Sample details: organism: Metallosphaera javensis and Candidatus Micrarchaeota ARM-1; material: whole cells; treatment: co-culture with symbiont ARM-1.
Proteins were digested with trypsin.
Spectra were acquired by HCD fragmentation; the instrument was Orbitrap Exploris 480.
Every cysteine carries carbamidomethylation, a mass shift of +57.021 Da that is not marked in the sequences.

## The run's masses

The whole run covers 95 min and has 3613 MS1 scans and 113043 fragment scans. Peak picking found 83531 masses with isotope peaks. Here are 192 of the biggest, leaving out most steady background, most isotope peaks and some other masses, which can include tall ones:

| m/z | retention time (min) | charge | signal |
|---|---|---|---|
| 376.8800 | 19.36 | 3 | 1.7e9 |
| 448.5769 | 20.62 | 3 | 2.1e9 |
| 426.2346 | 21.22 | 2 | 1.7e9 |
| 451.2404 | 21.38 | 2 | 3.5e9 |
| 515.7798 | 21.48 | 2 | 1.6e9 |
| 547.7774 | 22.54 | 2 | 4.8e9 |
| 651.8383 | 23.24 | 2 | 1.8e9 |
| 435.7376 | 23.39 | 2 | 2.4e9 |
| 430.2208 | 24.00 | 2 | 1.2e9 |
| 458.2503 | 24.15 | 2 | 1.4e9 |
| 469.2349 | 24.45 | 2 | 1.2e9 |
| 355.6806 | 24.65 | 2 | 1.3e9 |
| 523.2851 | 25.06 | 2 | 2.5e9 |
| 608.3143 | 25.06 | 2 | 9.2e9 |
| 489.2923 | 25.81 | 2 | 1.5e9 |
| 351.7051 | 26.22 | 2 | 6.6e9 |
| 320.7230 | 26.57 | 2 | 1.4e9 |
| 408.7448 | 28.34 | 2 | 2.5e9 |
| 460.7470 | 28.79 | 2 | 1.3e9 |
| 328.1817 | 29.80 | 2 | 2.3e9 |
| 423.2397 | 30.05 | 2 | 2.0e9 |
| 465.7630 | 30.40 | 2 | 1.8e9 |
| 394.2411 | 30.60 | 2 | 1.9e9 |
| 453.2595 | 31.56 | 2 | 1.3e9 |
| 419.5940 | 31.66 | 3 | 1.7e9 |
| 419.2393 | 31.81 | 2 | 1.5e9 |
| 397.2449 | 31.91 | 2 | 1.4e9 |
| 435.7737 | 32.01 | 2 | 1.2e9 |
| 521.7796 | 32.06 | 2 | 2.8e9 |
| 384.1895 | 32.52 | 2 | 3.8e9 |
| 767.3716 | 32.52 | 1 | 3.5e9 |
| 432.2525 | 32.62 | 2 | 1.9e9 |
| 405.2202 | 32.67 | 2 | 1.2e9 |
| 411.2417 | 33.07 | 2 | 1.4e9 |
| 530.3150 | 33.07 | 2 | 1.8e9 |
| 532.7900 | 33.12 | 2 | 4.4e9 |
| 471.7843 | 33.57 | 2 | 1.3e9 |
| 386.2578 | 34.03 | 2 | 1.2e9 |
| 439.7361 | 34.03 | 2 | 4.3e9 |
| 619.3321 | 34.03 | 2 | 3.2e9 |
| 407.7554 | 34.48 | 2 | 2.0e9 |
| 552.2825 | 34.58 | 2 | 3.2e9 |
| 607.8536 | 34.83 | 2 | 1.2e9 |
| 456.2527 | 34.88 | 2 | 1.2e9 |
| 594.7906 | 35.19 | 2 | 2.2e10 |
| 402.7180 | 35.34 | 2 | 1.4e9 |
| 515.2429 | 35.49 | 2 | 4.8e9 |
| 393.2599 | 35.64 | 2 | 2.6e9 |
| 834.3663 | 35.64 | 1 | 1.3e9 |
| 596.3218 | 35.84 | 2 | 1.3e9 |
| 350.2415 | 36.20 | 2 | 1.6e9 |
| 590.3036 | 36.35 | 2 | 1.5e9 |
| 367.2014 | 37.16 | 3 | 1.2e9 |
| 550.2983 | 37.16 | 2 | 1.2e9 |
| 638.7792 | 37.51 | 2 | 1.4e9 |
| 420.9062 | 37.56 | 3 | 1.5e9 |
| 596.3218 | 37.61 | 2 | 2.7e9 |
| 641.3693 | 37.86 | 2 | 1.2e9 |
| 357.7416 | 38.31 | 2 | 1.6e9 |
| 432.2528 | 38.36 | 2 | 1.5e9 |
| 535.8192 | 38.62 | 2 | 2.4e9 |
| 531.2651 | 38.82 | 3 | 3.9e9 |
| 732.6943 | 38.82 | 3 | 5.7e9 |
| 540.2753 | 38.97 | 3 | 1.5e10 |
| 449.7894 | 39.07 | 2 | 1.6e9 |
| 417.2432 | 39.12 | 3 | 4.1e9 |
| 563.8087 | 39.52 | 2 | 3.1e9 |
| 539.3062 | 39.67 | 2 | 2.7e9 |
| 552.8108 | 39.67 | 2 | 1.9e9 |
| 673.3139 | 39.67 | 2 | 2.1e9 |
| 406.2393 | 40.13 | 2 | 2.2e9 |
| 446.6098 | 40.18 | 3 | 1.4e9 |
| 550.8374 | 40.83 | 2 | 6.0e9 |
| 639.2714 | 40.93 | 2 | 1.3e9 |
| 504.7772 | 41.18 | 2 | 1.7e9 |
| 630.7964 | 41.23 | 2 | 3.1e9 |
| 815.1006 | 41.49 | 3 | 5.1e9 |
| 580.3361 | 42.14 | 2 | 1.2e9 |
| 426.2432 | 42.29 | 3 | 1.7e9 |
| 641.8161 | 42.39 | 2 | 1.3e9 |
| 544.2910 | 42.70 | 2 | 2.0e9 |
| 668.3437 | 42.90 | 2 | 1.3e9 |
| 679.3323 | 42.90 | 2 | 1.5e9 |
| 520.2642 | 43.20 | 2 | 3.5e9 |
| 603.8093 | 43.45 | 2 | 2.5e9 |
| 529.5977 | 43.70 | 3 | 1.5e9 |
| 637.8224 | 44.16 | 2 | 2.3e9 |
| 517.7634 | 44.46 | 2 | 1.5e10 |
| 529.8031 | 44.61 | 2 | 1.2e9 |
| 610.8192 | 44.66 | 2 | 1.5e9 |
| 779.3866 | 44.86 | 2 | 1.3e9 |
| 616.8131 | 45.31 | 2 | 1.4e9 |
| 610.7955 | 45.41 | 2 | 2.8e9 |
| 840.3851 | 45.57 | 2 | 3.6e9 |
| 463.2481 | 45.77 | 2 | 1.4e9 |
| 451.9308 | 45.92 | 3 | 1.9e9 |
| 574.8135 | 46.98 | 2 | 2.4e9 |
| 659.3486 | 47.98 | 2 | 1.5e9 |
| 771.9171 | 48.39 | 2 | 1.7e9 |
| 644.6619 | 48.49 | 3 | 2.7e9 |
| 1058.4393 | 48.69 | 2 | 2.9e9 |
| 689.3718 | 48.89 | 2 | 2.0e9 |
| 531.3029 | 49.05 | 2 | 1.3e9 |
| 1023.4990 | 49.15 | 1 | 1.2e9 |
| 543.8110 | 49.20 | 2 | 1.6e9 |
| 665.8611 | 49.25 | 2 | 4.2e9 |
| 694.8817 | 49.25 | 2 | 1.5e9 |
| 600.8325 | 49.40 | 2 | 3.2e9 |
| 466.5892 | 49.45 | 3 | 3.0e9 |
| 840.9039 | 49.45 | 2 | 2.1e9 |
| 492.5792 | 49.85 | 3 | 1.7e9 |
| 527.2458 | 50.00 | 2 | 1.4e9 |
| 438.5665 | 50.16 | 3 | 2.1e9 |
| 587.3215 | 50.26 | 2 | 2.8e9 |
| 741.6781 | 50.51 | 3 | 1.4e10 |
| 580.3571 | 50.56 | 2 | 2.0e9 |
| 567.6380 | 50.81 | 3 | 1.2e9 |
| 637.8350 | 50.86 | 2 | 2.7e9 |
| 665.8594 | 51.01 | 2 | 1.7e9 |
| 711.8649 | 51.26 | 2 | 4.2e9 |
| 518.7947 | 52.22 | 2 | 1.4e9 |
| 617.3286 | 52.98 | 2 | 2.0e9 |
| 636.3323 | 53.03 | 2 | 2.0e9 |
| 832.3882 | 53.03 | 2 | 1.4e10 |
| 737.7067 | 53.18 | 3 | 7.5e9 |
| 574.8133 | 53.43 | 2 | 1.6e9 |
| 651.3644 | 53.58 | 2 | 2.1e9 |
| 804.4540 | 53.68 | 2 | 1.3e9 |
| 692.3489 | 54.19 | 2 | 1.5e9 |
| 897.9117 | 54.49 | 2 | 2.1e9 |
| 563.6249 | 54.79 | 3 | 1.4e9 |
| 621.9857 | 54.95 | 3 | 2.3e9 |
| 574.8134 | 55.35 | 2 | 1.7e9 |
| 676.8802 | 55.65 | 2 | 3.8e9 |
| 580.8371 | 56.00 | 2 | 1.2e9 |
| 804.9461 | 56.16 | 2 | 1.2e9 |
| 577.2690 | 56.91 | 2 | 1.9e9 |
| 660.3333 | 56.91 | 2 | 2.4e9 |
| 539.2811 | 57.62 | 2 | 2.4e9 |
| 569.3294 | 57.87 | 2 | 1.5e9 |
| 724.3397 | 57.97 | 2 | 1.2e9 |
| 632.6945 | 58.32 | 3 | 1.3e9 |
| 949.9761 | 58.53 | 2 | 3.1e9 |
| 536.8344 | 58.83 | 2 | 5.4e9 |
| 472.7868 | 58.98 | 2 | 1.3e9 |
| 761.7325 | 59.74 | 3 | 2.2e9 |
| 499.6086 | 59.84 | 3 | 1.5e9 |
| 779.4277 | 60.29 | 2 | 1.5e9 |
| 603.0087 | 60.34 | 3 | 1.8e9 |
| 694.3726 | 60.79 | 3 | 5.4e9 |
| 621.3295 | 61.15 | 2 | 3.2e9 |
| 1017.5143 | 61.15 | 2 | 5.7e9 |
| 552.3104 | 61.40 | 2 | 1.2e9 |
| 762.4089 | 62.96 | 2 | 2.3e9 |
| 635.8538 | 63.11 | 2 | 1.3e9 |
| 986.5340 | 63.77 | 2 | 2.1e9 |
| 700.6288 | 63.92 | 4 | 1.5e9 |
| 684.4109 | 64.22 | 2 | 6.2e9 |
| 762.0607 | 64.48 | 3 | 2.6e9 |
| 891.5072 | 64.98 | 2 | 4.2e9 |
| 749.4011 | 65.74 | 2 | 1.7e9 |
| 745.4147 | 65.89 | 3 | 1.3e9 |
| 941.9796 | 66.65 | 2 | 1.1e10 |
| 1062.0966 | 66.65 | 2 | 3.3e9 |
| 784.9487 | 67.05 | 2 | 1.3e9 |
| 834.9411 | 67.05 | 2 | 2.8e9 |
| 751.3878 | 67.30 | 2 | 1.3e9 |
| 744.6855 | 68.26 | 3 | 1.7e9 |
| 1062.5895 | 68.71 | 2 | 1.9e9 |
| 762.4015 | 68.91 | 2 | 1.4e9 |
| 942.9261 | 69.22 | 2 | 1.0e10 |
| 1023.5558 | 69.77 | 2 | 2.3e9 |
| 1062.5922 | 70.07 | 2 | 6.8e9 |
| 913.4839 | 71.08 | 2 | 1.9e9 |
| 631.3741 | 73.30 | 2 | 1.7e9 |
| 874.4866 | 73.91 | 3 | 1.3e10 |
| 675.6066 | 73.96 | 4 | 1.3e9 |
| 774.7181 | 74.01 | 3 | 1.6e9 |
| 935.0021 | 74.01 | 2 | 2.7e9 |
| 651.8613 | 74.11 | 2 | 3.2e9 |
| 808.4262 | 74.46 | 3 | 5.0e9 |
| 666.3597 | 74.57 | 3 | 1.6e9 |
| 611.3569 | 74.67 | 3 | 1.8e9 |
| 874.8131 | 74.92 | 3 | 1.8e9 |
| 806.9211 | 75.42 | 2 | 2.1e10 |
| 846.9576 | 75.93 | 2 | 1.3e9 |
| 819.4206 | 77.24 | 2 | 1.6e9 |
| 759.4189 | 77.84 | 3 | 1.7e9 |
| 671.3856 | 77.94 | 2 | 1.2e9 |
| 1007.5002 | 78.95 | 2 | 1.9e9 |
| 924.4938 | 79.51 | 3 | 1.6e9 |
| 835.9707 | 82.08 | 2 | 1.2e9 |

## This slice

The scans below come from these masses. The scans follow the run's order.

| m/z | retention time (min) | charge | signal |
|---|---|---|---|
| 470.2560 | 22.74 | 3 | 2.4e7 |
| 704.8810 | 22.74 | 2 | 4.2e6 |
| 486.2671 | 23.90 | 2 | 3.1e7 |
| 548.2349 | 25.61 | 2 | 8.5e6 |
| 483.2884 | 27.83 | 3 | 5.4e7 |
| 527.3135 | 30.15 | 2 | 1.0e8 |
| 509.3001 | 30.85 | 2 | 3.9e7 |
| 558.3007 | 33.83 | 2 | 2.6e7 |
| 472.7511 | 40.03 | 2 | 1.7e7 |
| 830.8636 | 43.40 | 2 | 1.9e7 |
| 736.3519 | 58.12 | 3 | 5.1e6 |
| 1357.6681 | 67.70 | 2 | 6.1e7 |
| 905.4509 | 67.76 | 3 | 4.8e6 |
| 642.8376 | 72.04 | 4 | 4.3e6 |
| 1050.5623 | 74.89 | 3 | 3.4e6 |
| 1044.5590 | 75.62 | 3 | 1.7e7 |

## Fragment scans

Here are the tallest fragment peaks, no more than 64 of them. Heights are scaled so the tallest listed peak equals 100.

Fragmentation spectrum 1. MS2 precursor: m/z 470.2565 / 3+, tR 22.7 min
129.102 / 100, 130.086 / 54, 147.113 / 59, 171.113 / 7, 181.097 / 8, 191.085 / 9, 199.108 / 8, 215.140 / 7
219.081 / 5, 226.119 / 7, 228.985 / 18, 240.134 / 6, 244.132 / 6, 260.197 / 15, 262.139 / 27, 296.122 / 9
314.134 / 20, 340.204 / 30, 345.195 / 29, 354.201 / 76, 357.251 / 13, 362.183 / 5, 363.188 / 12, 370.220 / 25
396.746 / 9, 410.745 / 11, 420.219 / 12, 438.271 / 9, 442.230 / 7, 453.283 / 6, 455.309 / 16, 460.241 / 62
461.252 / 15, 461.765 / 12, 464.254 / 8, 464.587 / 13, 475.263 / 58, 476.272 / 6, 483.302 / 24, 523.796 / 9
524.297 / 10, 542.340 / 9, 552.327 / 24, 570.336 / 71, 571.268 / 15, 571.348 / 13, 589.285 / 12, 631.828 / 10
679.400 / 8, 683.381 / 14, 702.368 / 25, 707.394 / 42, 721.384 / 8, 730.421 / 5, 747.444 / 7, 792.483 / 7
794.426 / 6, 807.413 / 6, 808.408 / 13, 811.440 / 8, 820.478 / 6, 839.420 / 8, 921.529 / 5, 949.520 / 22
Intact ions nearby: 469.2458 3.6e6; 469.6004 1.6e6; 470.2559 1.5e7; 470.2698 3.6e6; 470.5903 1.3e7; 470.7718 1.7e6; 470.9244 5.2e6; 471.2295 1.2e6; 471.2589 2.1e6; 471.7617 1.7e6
Ion assignments: y_1 (147.11), y_2 (262.14), y_3 (363.19), y_4 (460.24), y_5 (589.29), y_6 (702.37), y_7 (839.42), y_7 2+ (420.22), b_3 (370.22), b_4 (483.30), b_5 (570.34), b_6 (707.39), b_6 2+ (354.20), b_7 (820.48), b_7 2+ (410.75), b_8 (949.52), b_8 2+ (475.26), b_9 2+ (523.80), b_11 2+ (631.83), y_1-H2O (129.10), y_1-NH3 (130.09), y_2-H2O (244.13), y_4-H2O (442.23), y_5-H2O (571.27), b_5-H2O (552.33), b_6-H2O 2+ (345.20), a_4 (455.31), a_5 (542.34), a_6 (679.40), a_7 (792.48), a_8 (921.53), precursor-H2O 3+ (464.25), precursor-NH3 3+ (464.59), int PT-CO (171.11), int PT-H2O (181.10), int PT (199.11), int PTD-H2O (296.12), int PTD (314.13), b_9 2+ M+1 (524.30)
Proposed peptides: {"RVNISHLEPTDK": "confident, 99%"}

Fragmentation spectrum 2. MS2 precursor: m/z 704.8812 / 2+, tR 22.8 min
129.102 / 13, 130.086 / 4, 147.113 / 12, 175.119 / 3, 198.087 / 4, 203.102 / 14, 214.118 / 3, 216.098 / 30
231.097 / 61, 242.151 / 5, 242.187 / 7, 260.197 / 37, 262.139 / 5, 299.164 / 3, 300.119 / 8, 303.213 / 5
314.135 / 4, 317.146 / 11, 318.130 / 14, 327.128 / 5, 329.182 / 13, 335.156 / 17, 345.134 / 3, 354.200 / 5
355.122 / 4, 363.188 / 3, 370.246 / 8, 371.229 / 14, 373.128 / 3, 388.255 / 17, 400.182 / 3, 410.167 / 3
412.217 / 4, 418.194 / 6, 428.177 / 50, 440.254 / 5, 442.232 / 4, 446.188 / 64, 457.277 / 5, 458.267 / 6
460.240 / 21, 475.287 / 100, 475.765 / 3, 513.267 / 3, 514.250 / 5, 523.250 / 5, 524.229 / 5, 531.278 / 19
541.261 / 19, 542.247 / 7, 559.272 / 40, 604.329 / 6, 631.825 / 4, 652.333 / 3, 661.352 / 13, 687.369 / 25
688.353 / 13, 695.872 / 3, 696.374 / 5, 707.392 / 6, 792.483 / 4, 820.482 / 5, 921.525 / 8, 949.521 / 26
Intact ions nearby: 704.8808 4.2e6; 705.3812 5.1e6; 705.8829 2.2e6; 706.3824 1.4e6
Same neutral mass as scan 1, in a different charge state and at about the same time. Shared peaks include scan 1's b_6 2+, b_7, b_8, b_11 2+, y_1, y_2, y_3 and y_4.
Ion assignments: y_1 (147.11), y_2 (262.14), y_3 (363.19), y_4 (460.24), b_6 (707.39), b_6 2+ (354.20), b_7 (820.48), b_8 (949.52), b_11 2+ (631.83), y_1-H2O (129.10), y_1-NH3 (130.09), y_4-H2O (442.23), a_7 (792.48), a_8 (921.53), precursor-H2O 2+ (695.87), precursor-NH3 2+ (696.37)
Proposed peptides: {"RVNISHLEPTDK": "probable, 90%"}

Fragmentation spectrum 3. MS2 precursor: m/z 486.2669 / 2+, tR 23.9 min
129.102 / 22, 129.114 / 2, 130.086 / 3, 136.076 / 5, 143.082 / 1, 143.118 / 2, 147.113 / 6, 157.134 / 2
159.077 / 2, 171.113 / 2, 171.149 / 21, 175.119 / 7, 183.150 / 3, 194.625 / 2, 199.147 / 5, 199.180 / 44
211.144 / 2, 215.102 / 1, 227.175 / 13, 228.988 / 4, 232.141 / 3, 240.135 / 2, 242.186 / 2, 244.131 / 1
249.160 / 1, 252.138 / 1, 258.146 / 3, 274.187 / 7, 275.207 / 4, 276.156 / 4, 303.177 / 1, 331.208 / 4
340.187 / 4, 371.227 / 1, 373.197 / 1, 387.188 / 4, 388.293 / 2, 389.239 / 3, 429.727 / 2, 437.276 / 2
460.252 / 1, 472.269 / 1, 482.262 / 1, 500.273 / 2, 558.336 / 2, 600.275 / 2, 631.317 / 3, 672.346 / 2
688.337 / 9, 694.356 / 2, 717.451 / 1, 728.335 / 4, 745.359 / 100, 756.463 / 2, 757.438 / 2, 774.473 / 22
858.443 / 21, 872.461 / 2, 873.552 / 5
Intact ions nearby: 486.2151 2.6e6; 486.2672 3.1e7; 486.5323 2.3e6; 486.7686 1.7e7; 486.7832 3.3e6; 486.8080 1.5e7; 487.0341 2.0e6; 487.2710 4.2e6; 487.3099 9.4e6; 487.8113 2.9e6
Ion assignments: y_1 (175.12), y_2 (232.14), y_3 (331.21), y_4 (460.25), y_6 (631.32), y_7 (688.34), y_8 (745.36), y_9 (858.44), y_9 2+ (429.73), b_2 (227.18), y_8-NH3 (728.34), a_2 (199.18), int LG-CO (143.12), int LG (171.11), immonium R (129.11)
Proposed peptides: {"ILGGGNEVGR": "confident, 99%"}

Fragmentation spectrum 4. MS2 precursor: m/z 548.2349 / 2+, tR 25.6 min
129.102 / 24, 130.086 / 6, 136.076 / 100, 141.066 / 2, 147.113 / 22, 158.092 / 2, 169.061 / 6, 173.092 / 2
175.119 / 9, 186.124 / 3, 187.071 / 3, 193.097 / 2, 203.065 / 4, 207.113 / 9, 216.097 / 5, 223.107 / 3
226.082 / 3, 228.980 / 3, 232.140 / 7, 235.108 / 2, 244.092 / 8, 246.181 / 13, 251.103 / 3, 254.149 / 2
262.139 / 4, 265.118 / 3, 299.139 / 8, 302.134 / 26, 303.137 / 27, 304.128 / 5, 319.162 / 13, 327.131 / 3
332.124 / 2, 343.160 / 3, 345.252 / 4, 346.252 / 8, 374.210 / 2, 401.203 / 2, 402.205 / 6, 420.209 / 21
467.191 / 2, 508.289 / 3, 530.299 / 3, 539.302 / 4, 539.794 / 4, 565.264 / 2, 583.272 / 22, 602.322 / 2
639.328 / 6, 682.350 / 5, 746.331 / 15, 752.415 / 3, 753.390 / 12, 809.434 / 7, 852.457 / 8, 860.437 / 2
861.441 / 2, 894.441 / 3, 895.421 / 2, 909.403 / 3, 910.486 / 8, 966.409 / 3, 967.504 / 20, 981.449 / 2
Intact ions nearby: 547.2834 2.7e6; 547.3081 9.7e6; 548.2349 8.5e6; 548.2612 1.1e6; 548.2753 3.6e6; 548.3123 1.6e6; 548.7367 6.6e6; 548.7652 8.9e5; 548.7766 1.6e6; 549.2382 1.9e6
Ion assignments: y_1 (147.11), y_2 (262.14), y_3 (319.16), y_4 (420.21), y_5 (583.27), y_6 (746.33), y_7 (909.40), b_2 (187.07), y_1-H2O (129.10), y_1-NH3 (130.09), y_3-NH3 (302.13), y_5-H2O (565.26), b_2-H2O (169.06), b_3-H2O (332.12), int YT (265.12), int YY-CO (299.14), int YY (327.13), immonium Y (136.08)
Proposed peptides: {"EGYYYTGDK": "confident, 99%"}

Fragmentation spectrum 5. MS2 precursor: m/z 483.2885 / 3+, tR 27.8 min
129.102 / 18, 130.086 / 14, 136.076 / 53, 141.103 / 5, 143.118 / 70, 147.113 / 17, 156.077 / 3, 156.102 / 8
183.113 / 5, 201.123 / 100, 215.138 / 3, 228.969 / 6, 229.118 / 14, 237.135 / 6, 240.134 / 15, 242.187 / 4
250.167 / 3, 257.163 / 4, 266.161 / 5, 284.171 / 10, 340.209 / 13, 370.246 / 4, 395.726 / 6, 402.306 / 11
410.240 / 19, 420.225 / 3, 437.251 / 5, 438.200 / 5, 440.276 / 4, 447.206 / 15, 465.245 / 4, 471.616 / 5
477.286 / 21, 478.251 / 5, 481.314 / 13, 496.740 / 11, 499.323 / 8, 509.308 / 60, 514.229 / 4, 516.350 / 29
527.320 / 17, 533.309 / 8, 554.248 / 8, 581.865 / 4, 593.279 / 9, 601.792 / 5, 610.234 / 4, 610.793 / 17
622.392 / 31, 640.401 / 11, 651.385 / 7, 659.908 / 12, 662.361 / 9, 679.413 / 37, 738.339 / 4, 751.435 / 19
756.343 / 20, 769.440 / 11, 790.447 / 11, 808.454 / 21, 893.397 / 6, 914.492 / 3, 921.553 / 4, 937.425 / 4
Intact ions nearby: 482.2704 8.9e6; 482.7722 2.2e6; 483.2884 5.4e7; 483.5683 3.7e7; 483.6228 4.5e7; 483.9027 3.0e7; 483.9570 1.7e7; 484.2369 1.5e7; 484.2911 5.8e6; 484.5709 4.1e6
Ion assignments: no ion series assigned
Proposed peptides: not identified

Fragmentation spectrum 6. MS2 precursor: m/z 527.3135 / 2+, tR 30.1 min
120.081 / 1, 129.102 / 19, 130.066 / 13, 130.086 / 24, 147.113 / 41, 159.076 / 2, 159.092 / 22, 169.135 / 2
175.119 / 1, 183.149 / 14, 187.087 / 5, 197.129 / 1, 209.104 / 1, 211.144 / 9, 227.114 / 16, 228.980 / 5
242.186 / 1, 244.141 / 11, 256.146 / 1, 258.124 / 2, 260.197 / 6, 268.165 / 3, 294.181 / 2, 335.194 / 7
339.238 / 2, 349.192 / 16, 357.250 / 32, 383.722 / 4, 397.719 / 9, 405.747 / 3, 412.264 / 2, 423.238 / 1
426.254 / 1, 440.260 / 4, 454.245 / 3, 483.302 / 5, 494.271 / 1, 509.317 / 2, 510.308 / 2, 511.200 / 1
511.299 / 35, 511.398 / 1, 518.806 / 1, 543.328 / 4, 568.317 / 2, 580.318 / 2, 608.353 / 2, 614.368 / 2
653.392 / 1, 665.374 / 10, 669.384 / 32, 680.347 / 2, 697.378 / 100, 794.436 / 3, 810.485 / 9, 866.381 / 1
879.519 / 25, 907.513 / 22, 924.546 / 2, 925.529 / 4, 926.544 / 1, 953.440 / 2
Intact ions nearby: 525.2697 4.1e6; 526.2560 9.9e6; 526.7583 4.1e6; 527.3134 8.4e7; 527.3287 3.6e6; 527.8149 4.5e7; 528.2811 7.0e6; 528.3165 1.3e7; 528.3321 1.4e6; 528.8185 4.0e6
Ion assignments: y_1 (147.11), y_2 (260.20), y_3 (357.25), y_4 (543.33), y_5 (614.37), y_7 (810.49), y_7 2+ (405.75), b_2 (244.14), b_4 (440.26), b_5 (511.30), b_6 (697.38), b_6 2+ (349.19), b_7 (794.44), b_7 2+ (397.72), b_8 (907.51), y_1-H2O (129.10), y_1-NH3 (130.09), y_2-H2O (242.19), y_3-H2O (339.24), b_2-NH3 (227.11), b_4-NH3 (423.24), b_5-NH3 (494.27), b_6-NH3 (680.35), a_4 (412.26), a_5 (483.30), a_6 (669.38), a_8 (879.52), int PV-CO (169.14), int PL-CO (183.15), int PV (197.13), int PL (211.14), int AW (258.12), int PVA (268.17), int PVAW (454.25), immonium W (159.09)
Proposed peptides: {"SRPVAWPLK": "confident, 99%"}

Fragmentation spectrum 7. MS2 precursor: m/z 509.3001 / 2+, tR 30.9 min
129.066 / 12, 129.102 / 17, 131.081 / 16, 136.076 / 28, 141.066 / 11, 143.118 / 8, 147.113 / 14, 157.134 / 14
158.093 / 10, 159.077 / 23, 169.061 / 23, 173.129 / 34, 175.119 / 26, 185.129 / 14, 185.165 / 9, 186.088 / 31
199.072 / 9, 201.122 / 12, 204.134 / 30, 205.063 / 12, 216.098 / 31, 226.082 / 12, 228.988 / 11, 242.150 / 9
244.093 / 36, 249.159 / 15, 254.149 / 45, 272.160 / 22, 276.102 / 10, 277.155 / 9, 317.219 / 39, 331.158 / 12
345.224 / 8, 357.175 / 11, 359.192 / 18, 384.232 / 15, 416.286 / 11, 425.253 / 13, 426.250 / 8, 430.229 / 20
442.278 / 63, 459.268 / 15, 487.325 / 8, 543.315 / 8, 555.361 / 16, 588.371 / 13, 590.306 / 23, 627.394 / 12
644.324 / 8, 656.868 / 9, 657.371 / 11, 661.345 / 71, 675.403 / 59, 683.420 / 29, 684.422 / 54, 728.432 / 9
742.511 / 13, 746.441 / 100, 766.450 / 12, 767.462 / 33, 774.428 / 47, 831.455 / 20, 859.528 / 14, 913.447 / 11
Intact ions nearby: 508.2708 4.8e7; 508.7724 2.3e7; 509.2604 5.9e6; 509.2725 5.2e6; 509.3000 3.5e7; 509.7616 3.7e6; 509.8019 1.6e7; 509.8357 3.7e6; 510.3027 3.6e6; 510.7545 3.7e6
Ion assignments: y_1 (147.11), y_2 (204.13), y_3 (317.22), y_4 (416.29), y_5 (487.33), y_6 (588.37), y_7 (675.40), y_8 (746.44), y_9 (859.53), b_2 (159.08), b_3 (272.16), b_5 (430.23), y_1-H2O (129.10), y_8-H2O (728.43), b_2-H2O (141.07), b_3-H2O (254.15), a_2 (131.08), int SIAS (359.19)
Proposed peptides: {"ASIASTAVIGK": "confident, 99%"}

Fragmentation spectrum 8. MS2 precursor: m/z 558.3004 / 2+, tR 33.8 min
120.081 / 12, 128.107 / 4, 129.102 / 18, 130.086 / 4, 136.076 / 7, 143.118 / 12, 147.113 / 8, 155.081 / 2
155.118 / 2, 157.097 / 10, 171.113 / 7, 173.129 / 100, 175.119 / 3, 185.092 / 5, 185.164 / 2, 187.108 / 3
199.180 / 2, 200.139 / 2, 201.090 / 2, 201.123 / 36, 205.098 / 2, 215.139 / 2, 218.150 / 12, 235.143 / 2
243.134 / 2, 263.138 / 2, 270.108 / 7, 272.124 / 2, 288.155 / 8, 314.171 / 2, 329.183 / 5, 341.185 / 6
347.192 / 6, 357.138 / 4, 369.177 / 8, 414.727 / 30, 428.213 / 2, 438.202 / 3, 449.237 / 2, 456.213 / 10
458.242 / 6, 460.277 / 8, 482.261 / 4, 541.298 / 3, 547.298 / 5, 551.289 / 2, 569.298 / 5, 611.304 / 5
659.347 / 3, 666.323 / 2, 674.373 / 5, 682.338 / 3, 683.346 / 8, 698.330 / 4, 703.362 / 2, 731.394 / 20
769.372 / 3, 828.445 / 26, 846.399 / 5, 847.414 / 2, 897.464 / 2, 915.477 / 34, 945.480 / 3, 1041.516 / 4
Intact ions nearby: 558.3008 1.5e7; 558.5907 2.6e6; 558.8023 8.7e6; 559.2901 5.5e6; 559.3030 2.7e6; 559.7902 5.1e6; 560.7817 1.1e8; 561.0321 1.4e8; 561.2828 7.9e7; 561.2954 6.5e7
Ion assignments: y_1 (147.11), y_2 (218.15), y_3 (347.19), y_4 (460.28), y_6 (674.37), y_7 (731.39), y_8 (828.45), y_8 2+ (414.73), y_9 (915.48), y_9 2+ (458.24), b_2 (201.12), b_3 (288.16), y_1-H2O (129.10), y_1-NH3 (130.09), y_2-H2O (200.14), y_3-H2O (329.18), y_9-H2O (897.46), y_9-H2O 2+ (449.24), a_2 (173.13), int PG (155.08), int SP-CO (157.10), int SP (185.09), int VS (187.11), int IE-CO (215.14), int IE (243.13), int PGD (270.11), int GDV (272.12), int IEA (314.17), int VSPG (341.19), int SPGD (357.14), int PGDV (369.18), int PGDVI (482.26), int PGDVIE (611.30)
Proposed peptides: {"TVSPGDVIEAK": "confident, 99%"}

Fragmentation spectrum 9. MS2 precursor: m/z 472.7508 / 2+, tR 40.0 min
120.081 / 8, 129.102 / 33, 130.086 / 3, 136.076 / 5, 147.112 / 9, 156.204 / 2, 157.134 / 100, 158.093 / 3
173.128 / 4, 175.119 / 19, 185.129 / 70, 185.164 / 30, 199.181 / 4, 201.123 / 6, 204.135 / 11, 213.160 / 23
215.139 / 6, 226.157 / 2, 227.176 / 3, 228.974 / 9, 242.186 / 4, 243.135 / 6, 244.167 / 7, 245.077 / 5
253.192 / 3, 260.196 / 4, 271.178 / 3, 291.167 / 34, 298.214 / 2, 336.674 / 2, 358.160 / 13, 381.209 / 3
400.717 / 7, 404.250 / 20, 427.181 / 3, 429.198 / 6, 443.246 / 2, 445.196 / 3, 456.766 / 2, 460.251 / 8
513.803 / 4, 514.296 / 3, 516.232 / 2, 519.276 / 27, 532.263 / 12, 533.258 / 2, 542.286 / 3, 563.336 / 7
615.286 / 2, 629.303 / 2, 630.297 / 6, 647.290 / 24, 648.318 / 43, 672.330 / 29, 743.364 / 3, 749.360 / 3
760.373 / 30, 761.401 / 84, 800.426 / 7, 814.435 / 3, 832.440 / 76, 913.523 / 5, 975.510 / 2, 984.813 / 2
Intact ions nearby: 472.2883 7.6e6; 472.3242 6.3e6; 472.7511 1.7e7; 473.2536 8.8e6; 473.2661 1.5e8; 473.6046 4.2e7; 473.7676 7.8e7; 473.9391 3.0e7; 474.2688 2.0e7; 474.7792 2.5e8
Ion assignments: y_1 (175.12), y_4 (532.26), y_5 (647.29), y_6 (760.37), b_2 (185.13), b_3 (298.21), y_1-NH3 (158.09), a_2 (157.13)
Proposed peptides: {"AILDGNWR": "possible, 50%", "anything else": "possible, 50%"}

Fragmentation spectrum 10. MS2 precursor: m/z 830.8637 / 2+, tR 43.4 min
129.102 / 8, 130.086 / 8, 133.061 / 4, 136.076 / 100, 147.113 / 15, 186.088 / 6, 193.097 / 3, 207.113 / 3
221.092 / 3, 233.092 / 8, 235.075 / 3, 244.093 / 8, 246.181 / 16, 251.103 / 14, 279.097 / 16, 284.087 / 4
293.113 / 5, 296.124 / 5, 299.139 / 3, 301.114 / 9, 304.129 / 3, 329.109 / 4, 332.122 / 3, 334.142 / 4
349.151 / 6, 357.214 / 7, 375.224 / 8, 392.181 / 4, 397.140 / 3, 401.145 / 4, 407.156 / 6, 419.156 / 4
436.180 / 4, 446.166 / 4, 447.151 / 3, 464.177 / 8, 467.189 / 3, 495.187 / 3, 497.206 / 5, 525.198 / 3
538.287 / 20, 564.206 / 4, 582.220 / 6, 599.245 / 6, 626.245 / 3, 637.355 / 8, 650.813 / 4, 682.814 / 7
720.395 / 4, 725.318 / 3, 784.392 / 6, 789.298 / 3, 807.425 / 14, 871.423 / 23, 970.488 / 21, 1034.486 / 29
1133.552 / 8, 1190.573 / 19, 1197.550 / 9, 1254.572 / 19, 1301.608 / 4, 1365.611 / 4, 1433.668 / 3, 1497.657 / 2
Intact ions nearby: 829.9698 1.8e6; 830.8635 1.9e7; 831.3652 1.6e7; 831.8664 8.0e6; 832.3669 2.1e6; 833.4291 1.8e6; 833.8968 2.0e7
Ion assignments: y_1 (147.11), y_2 (246.18), y_3 (375.22), y_4 (538.29), y_5 (637.36), y_6 (784.39), y_7 (871.42), y_8 (1034.49), y_9 (1197.55), y_10 (1254.57), y_12 (1497.66), b_2 (279.10), b_3 (407.16), b_4 (464.18), y_1-H2O (129.10), y_1-NH3 (130.09), y_3-H2O (357.21), y_6-CH4SO (720.40), y_7-CH4SO (807.43), y_8-CH4SO (970.49), y_9-CH4SO (1133.55), y_10-CH4SO (1190.57), y_11-NH3 (1365.61), y_11-H2O 2+ (682.81), b_4-H2O (446.17), b_4-NH3 (447.15), a_2 (251.10), a_4 (436.18), int QG (186.09), int GY-CO (193.10), int GY (221.09), int SM(ox) (235.08), int DQ (244.09), int YE (293.11), int DQG (301.11), int SM(ox)V (334.14), int QGY (349.15), int VYE (392.18), int YSM(ox)V (497.21), immonium Y (136.08)
Proposed peptides: {"YDQGYYSM(ox)VYEVK": "confident, 99%"}

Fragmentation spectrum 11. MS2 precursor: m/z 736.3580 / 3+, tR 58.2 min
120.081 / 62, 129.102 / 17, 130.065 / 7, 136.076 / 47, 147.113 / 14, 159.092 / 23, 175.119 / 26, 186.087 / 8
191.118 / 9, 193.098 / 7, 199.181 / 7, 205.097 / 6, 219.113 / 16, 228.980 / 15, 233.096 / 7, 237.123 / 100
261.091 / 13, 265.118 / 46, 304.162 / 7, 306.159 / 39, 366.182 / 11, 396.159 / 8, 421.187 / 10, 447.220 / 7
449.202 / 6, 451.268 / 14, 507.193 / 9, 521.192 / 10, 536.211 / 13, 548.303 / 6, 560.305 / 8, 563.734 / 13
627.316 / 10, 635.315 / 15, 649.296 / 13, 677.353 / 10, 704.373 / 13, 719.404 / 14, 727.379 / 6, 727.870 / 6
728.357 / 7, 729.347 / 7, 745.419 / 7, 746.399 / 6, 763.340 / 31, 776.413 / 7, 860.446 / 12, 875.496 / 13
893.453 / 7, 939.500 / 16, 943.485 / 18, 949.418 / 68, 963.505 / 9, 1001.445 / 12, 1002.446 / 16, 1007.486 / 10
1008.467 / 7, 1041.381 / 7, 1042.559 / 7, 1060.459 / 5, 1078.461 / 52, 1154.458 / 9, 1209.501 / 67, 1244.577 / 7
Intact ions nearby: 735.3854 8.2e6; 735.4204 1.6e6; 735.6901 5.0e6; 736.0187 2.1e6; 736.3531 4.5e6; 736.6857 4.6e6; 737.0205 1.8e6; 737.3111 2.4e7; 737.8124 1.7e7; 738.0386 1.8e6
Ion assignments: y_1 (147.11), y_6 (548.30), y_7 (677.35), y_8 (776.41), b_9 (1001.45), y_1-H2O (129.10), immonium W (159.09), b_9 M+1 (1002.45)
Proposed peptides: {"RAWADESANIEWVEGSLGSK picked at isotope +2": "possible, 60%", "anything else": "possible, 40%"}

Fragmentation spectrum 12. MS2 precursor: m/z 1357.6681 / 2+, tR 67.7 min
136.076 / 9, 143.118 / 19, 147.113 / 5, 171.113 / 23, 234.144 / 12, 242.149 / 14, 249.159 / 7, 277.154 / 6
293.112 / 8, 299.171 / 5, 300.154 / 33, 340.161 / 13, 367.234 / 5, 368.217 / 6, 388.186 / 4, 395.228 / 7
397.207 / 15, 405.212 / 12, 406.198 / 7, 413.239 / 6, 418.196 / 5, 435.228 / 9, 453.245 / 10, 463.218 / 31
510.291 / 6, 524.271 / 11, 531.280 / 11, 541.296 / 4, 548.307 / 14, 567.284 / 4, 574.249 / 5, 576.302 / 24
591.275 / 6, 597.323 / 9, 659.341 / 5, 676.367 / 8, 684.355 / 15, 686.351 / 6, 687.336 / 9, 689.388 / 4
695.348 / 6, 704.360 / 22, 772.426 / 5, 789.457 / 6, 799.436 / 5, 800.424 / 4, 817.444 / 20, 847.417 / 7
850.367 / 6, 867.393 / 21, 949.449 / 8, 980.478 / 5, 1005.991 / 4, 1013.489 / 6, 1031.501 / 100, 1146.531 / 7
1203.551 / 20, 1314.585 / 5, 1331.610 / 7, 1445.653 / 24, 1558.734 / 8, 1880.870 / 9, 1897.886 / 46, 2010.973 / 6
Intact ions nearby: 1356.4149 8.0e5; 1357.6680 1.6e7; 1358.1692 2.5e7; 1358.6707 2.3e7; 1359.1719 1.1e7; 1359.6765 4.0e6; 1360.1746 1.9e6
Ion assignments: y_1 (147.11), y_2 (234.14), y_3 (397.21), y_4 (510.29), y_5 (597.32), y_6 (684.36), y_7 (847.42), y_9 (1031.50), y_10 (1146.53), y_11 (1203.55), y_12 (1331.61), y_13 (1445.65), y_14 (1558.73), y_17 (1897.89), y_17 2+ (949.45), y_18 (2010.97), y_18 2+ (1005.99), b_2 (171.11), b_3 (300.15), b_4 (463.22), b_5 (576.30), b_6 (704.36), b_7 (817.44), y_9-H2O (1013.49), y_12-NH3 (1314.59), y_17-NH3 (1880.87), b_6-H2O (686.35), b_6-NH3 (687.34), b_7-H2O (799.44), b_7-NH3 (800.42), a_2 (143.12), a_5 (548.31), a_6 (676.37), int IQ (242.15), int YI-CO (249.16), int YI (277.15), int EY (293.11), int PNQ (340.16), int LEY-H2O (388.19), int YIQ (405.21), int LEY (406.20), int QLPN (453.25), int PNQIN (567.28), int PNQINQ (695.35), immonium Y (136.08)
Proposed peptides: {"GLEYIQLPNQINQGDPSYSSLYSK": "confident, 99%"}

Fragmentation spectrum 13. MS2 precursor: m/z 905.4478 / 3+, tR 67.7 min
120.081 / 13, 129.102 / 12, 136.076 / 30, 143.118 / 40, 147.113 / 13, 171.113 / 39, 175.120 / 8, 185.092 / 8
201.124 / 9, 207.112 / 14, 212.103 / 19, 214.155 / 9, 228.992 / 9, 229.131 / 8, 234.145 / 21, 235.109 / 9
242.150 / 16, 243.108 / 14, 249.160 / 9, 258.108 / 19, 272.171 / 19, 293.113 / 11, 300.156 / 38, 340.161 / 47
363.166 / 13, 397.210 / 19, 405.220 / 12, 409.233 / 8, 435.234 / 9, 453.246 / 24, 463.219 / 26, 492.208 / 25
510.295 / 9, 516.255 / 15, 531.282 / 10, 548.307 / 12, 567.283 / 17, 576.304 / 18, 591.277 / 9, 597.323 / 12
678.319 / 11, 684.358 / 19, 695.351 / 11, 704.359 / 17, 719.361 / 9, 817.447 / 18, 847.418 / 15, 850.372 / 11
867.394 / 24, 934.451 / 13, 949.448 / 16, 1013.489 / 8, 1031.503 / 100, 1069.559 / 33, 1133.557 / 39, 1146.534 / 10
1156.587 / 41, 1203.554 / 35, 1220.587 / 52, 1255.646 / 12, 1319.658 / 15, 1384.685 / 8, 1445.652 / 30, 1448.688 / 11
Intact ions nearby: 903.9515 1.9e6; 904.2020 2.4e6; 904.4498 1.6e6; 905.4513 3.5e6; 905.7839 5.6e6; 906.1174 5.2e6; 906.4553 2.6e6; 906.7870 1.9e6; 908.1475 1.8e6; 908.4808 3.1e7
The same neutral mass as scan 12, at another charge and at about the same time. The peaks in common include that scan's y_5, y_6, y_7, y_9, y_10, y_11, y_13 and y_17 2+.
Ion assignments: y_1 (147.11), y_2 (234.15), y_3 (397.21), y_4 (510.30), y_5 (597.32), y_6 (684.36), y_7 (847.42), y_8 (934.45), y_9 (1031.50), y_9 2+ (516.26), y_10 (1146.53), y_11 (1203.55), y_13 (1445.65), y_17 2+ (949.45), b_2 (171.11), b_3 (300.16), b_4 (463.22), b_5 (576.30), b_6 (704.36), b_7 (817.45), b_10 (1156.59), y_1-H2O (129.10), y_9-H2O (1013.49), a_2 (143.12), a_5 (548.31), int PS (185.09), int SL (201.12), int PN (212.10), int IQ-CO (214.16), int IQ (242.15), int NQ (243.11), int EY (293.11), int PNQ (340.16), int QLPN (453.25), int PNQINQ (695.35), immonium Y (136.08)
Proposed peptides: {"GLEYIQLPNQINQGDPSYSSLYSK": "confident, 99%"}

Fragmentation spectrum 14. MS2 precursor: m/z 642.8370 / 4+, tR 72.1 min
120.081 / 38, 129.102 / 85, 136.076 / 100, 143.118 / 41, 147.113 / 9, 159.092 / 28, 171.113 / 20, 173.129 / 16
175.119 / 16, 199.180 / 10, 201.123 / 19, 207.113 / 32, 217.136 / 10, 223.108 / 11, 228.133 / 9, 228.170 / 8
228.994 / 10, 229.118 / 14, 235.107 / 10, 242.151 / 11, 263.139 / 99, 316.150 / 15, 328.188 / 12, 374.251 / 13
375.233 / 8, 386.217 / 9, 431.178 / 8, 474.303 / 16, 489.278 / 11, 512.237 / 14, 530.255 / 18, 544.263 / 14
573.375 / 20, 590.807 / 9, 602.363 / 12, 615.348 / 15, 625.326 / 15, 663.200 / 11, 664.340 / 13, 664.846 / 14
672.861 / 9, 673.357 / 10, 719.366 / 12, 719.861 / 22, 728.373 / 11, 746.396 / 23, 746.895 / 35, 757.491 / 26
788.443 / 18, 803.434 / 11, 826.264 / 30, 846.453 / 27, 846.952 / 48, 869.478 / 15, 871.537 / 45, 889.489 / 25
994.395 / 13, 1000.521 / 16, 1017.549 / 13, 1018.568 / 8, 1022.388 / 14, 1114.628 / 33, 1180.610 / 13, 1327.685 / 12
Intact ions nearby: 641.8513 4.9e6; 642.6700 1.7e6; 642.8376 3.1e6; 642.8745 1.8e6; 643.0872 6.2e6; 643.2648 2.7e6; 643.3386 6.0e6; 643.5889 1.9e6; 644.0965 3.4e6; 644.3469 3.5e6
Ion assignments: y_1 (175.12), y_3 (374.25), y_4 (489.28), y_5 (602.36), y_6 (788.44), y_7 (889.49), y_8 (1017.55), y_9 (1180.61), y_9 2+ (590.81), y_10 (1327.69), y_10 2+ (664.34), y_11 2+ (728.37), b_2 (228.17), b_8 (869.48), b_9 (1000.52), y_11-H2O 2+ (719.37), y_11-NH3 2+ (719.86), immonium F (120.08), immonium Y (136.08), immonium W (159.09), y_10 2+ M+1 (664.85)
Proposed peptides: {"VKPSLSQEMIQFYQTWIDKAR": "confident, 99%"}

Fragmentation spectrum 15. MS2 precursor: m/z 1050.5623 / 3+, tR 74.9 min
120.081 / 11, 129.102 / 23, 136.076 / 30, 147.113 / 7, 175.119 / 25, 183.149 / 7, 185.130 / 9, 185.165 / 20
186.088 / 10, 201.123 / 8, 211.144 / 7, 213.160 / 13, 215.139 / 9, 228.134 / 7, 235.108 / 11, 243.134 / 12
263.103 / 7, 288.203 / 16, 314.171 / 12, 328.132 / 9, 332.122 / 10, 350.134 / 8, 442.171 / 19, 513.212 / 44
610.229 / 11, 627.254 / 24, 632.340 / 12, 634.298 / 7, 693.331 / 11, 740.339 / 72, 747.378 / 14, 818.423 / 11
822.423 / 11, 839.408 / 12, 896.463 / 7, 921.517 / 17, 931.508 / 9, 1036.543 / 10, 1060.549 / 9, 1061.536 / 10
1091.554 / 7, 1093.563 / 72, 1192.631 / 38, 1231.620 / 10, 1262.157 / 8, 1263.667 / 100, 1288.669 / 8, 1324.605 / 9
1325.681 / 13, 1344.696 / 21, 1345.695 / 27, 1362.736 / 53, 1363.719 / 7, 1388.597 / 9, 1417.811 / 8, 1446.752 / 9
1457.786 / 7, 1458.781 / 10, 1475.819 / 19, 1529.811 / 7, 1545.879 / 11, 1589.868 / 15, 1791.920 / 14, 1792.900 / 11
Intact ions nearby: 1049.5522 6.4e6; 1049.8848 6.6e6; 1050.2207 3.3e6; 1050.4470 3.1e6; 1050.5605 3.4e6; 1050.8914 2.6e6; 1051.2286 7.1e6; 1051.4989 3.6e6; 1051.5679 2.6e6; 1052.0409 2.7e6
Ion assignments: y_1 (175.12), y_2 (288.20), y_5 (634.30), y_6 (747.38), y_7 (818.42), y_8 (931.51), y_9 (1060.55), y_13 (1344.70), y_14 (1457.79), b_2 (243.13), b_3 (314.17), b_27-H2O 2+ (1363.72), a_2 (215.14), immonium Y (136.08), y_13 M+1 (1345.70), y_14 M+1 (1458.78)
Proposed peptides: {"IEALSKPTIAM(ox)INGYALGGGLELALACDIR picked at isotope +3": "probable, 85%", "anything else": "unlikely, 15%"}

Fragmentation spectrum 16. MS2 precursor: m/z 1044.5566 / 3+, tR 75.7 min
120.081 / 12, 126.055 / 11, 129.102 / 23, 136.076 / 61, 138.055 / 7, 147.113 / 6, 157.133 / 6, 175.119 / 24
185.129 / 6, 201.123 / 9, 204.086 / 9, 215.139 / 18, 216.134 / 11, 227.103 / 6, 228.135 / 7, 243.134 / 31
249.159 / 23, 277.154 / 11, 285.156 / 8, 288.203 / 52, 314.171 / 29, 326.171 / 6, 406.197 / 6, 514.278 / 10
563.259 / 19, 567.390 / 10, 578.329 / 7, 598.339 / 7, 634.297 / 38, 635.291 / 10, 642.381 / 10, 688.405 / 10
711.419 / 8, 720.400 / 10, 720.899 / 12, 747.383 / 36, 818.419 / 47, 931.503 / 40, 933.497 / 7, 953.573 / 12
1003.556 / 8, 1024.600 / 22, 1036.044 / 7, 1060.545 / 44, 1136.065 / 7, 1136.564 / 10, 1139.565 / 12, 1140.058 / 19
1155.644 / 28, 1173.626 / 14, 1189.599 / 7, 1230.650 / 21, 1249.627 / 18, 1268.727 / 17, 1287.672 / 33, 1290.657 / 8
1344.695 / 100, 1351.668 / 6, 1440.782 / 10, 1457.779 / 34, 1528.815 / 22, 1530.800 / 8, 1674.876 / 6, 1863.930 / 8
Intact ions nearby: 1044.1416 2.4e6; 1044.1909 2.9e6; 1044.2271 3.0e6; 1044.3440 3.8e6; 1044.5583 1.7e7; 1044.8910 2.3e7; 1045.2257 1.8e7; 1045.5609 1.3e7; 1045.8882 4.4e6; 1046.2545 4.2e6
Ion assignments: y_1 (175.12), y_2 (288.20), y_4 (563.26), y_5 (634.30), y_6 (747.38), y_7 (818.42), y_8 (931.50), y_9 (1060.55), y_10 (1173.63), y_11 (1230.65), y_12 (1287.67), y_13 (1344.70), y_14 (1457.78), y_15 (1528.82), y_18 (1863.93), b_2 (243.13), b_3 (314.17), b_6 (642.38), b_9 (953.57), b_10 (1024.60), b_11 (1155.64), b_11 2+ (578.33), b_12 (1268.73), b_14 (1440.78), b_14 2+ (720.90), b_16 (1674.88), a_2 (215.14), int AL-CO (157.13), int AL (185.13), int LS (201.12), int SK (216.13), int LGG (228.14), int LGGG (285.16), immonium Y (136.08)
Proposed peptides: {"IEALSKPTIAMIN(deam)GYALGGGLELALACDIR": "probable, 95%"}

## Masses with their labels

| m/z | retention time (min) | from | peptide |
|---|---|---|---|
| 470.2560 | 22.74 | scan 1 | RVNISHLEPTDK |
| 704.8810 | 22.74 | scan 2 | RVNISHLEPTDK |
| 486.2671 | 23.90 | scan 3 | ILGGGNEVGR |
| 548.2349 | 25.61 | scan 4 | EGYYYTGDK |
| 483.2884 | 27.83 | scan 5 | unknown |
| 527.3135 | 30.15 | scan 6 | SRPVAWPLK |
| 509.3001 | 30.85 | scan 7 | ASIASTAVIGK |
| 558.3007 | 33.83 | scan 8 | TVSPGDVIEAK |
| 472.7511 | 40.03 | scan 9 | AILDGNWR (uncertain) |
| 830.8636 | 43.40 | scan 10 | YDQGYYSM(ox)VYEVK |
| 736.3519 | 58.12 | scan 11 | RAWADESANIEWVEGSLGSK picked at isotope +2 (uncertain) |
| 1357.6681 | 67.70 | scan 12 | GLEYIQLPNQINQGDPSYSSLYSK |
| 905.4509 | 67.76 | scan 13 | GLEYIQLPNQINQGDPSYSSLYSK |
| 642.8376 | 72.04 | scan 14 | VKPSLSQEMIQFYQTWIDKAR |
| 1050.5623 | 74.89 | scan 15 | IEALSKPTIAM(ox)INGYALGGGLELALACDIR picked at isotope +3 |
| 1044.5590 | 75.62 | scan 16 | IEALSKPTIAMIN(deam)GYALGGGLELALACDIR |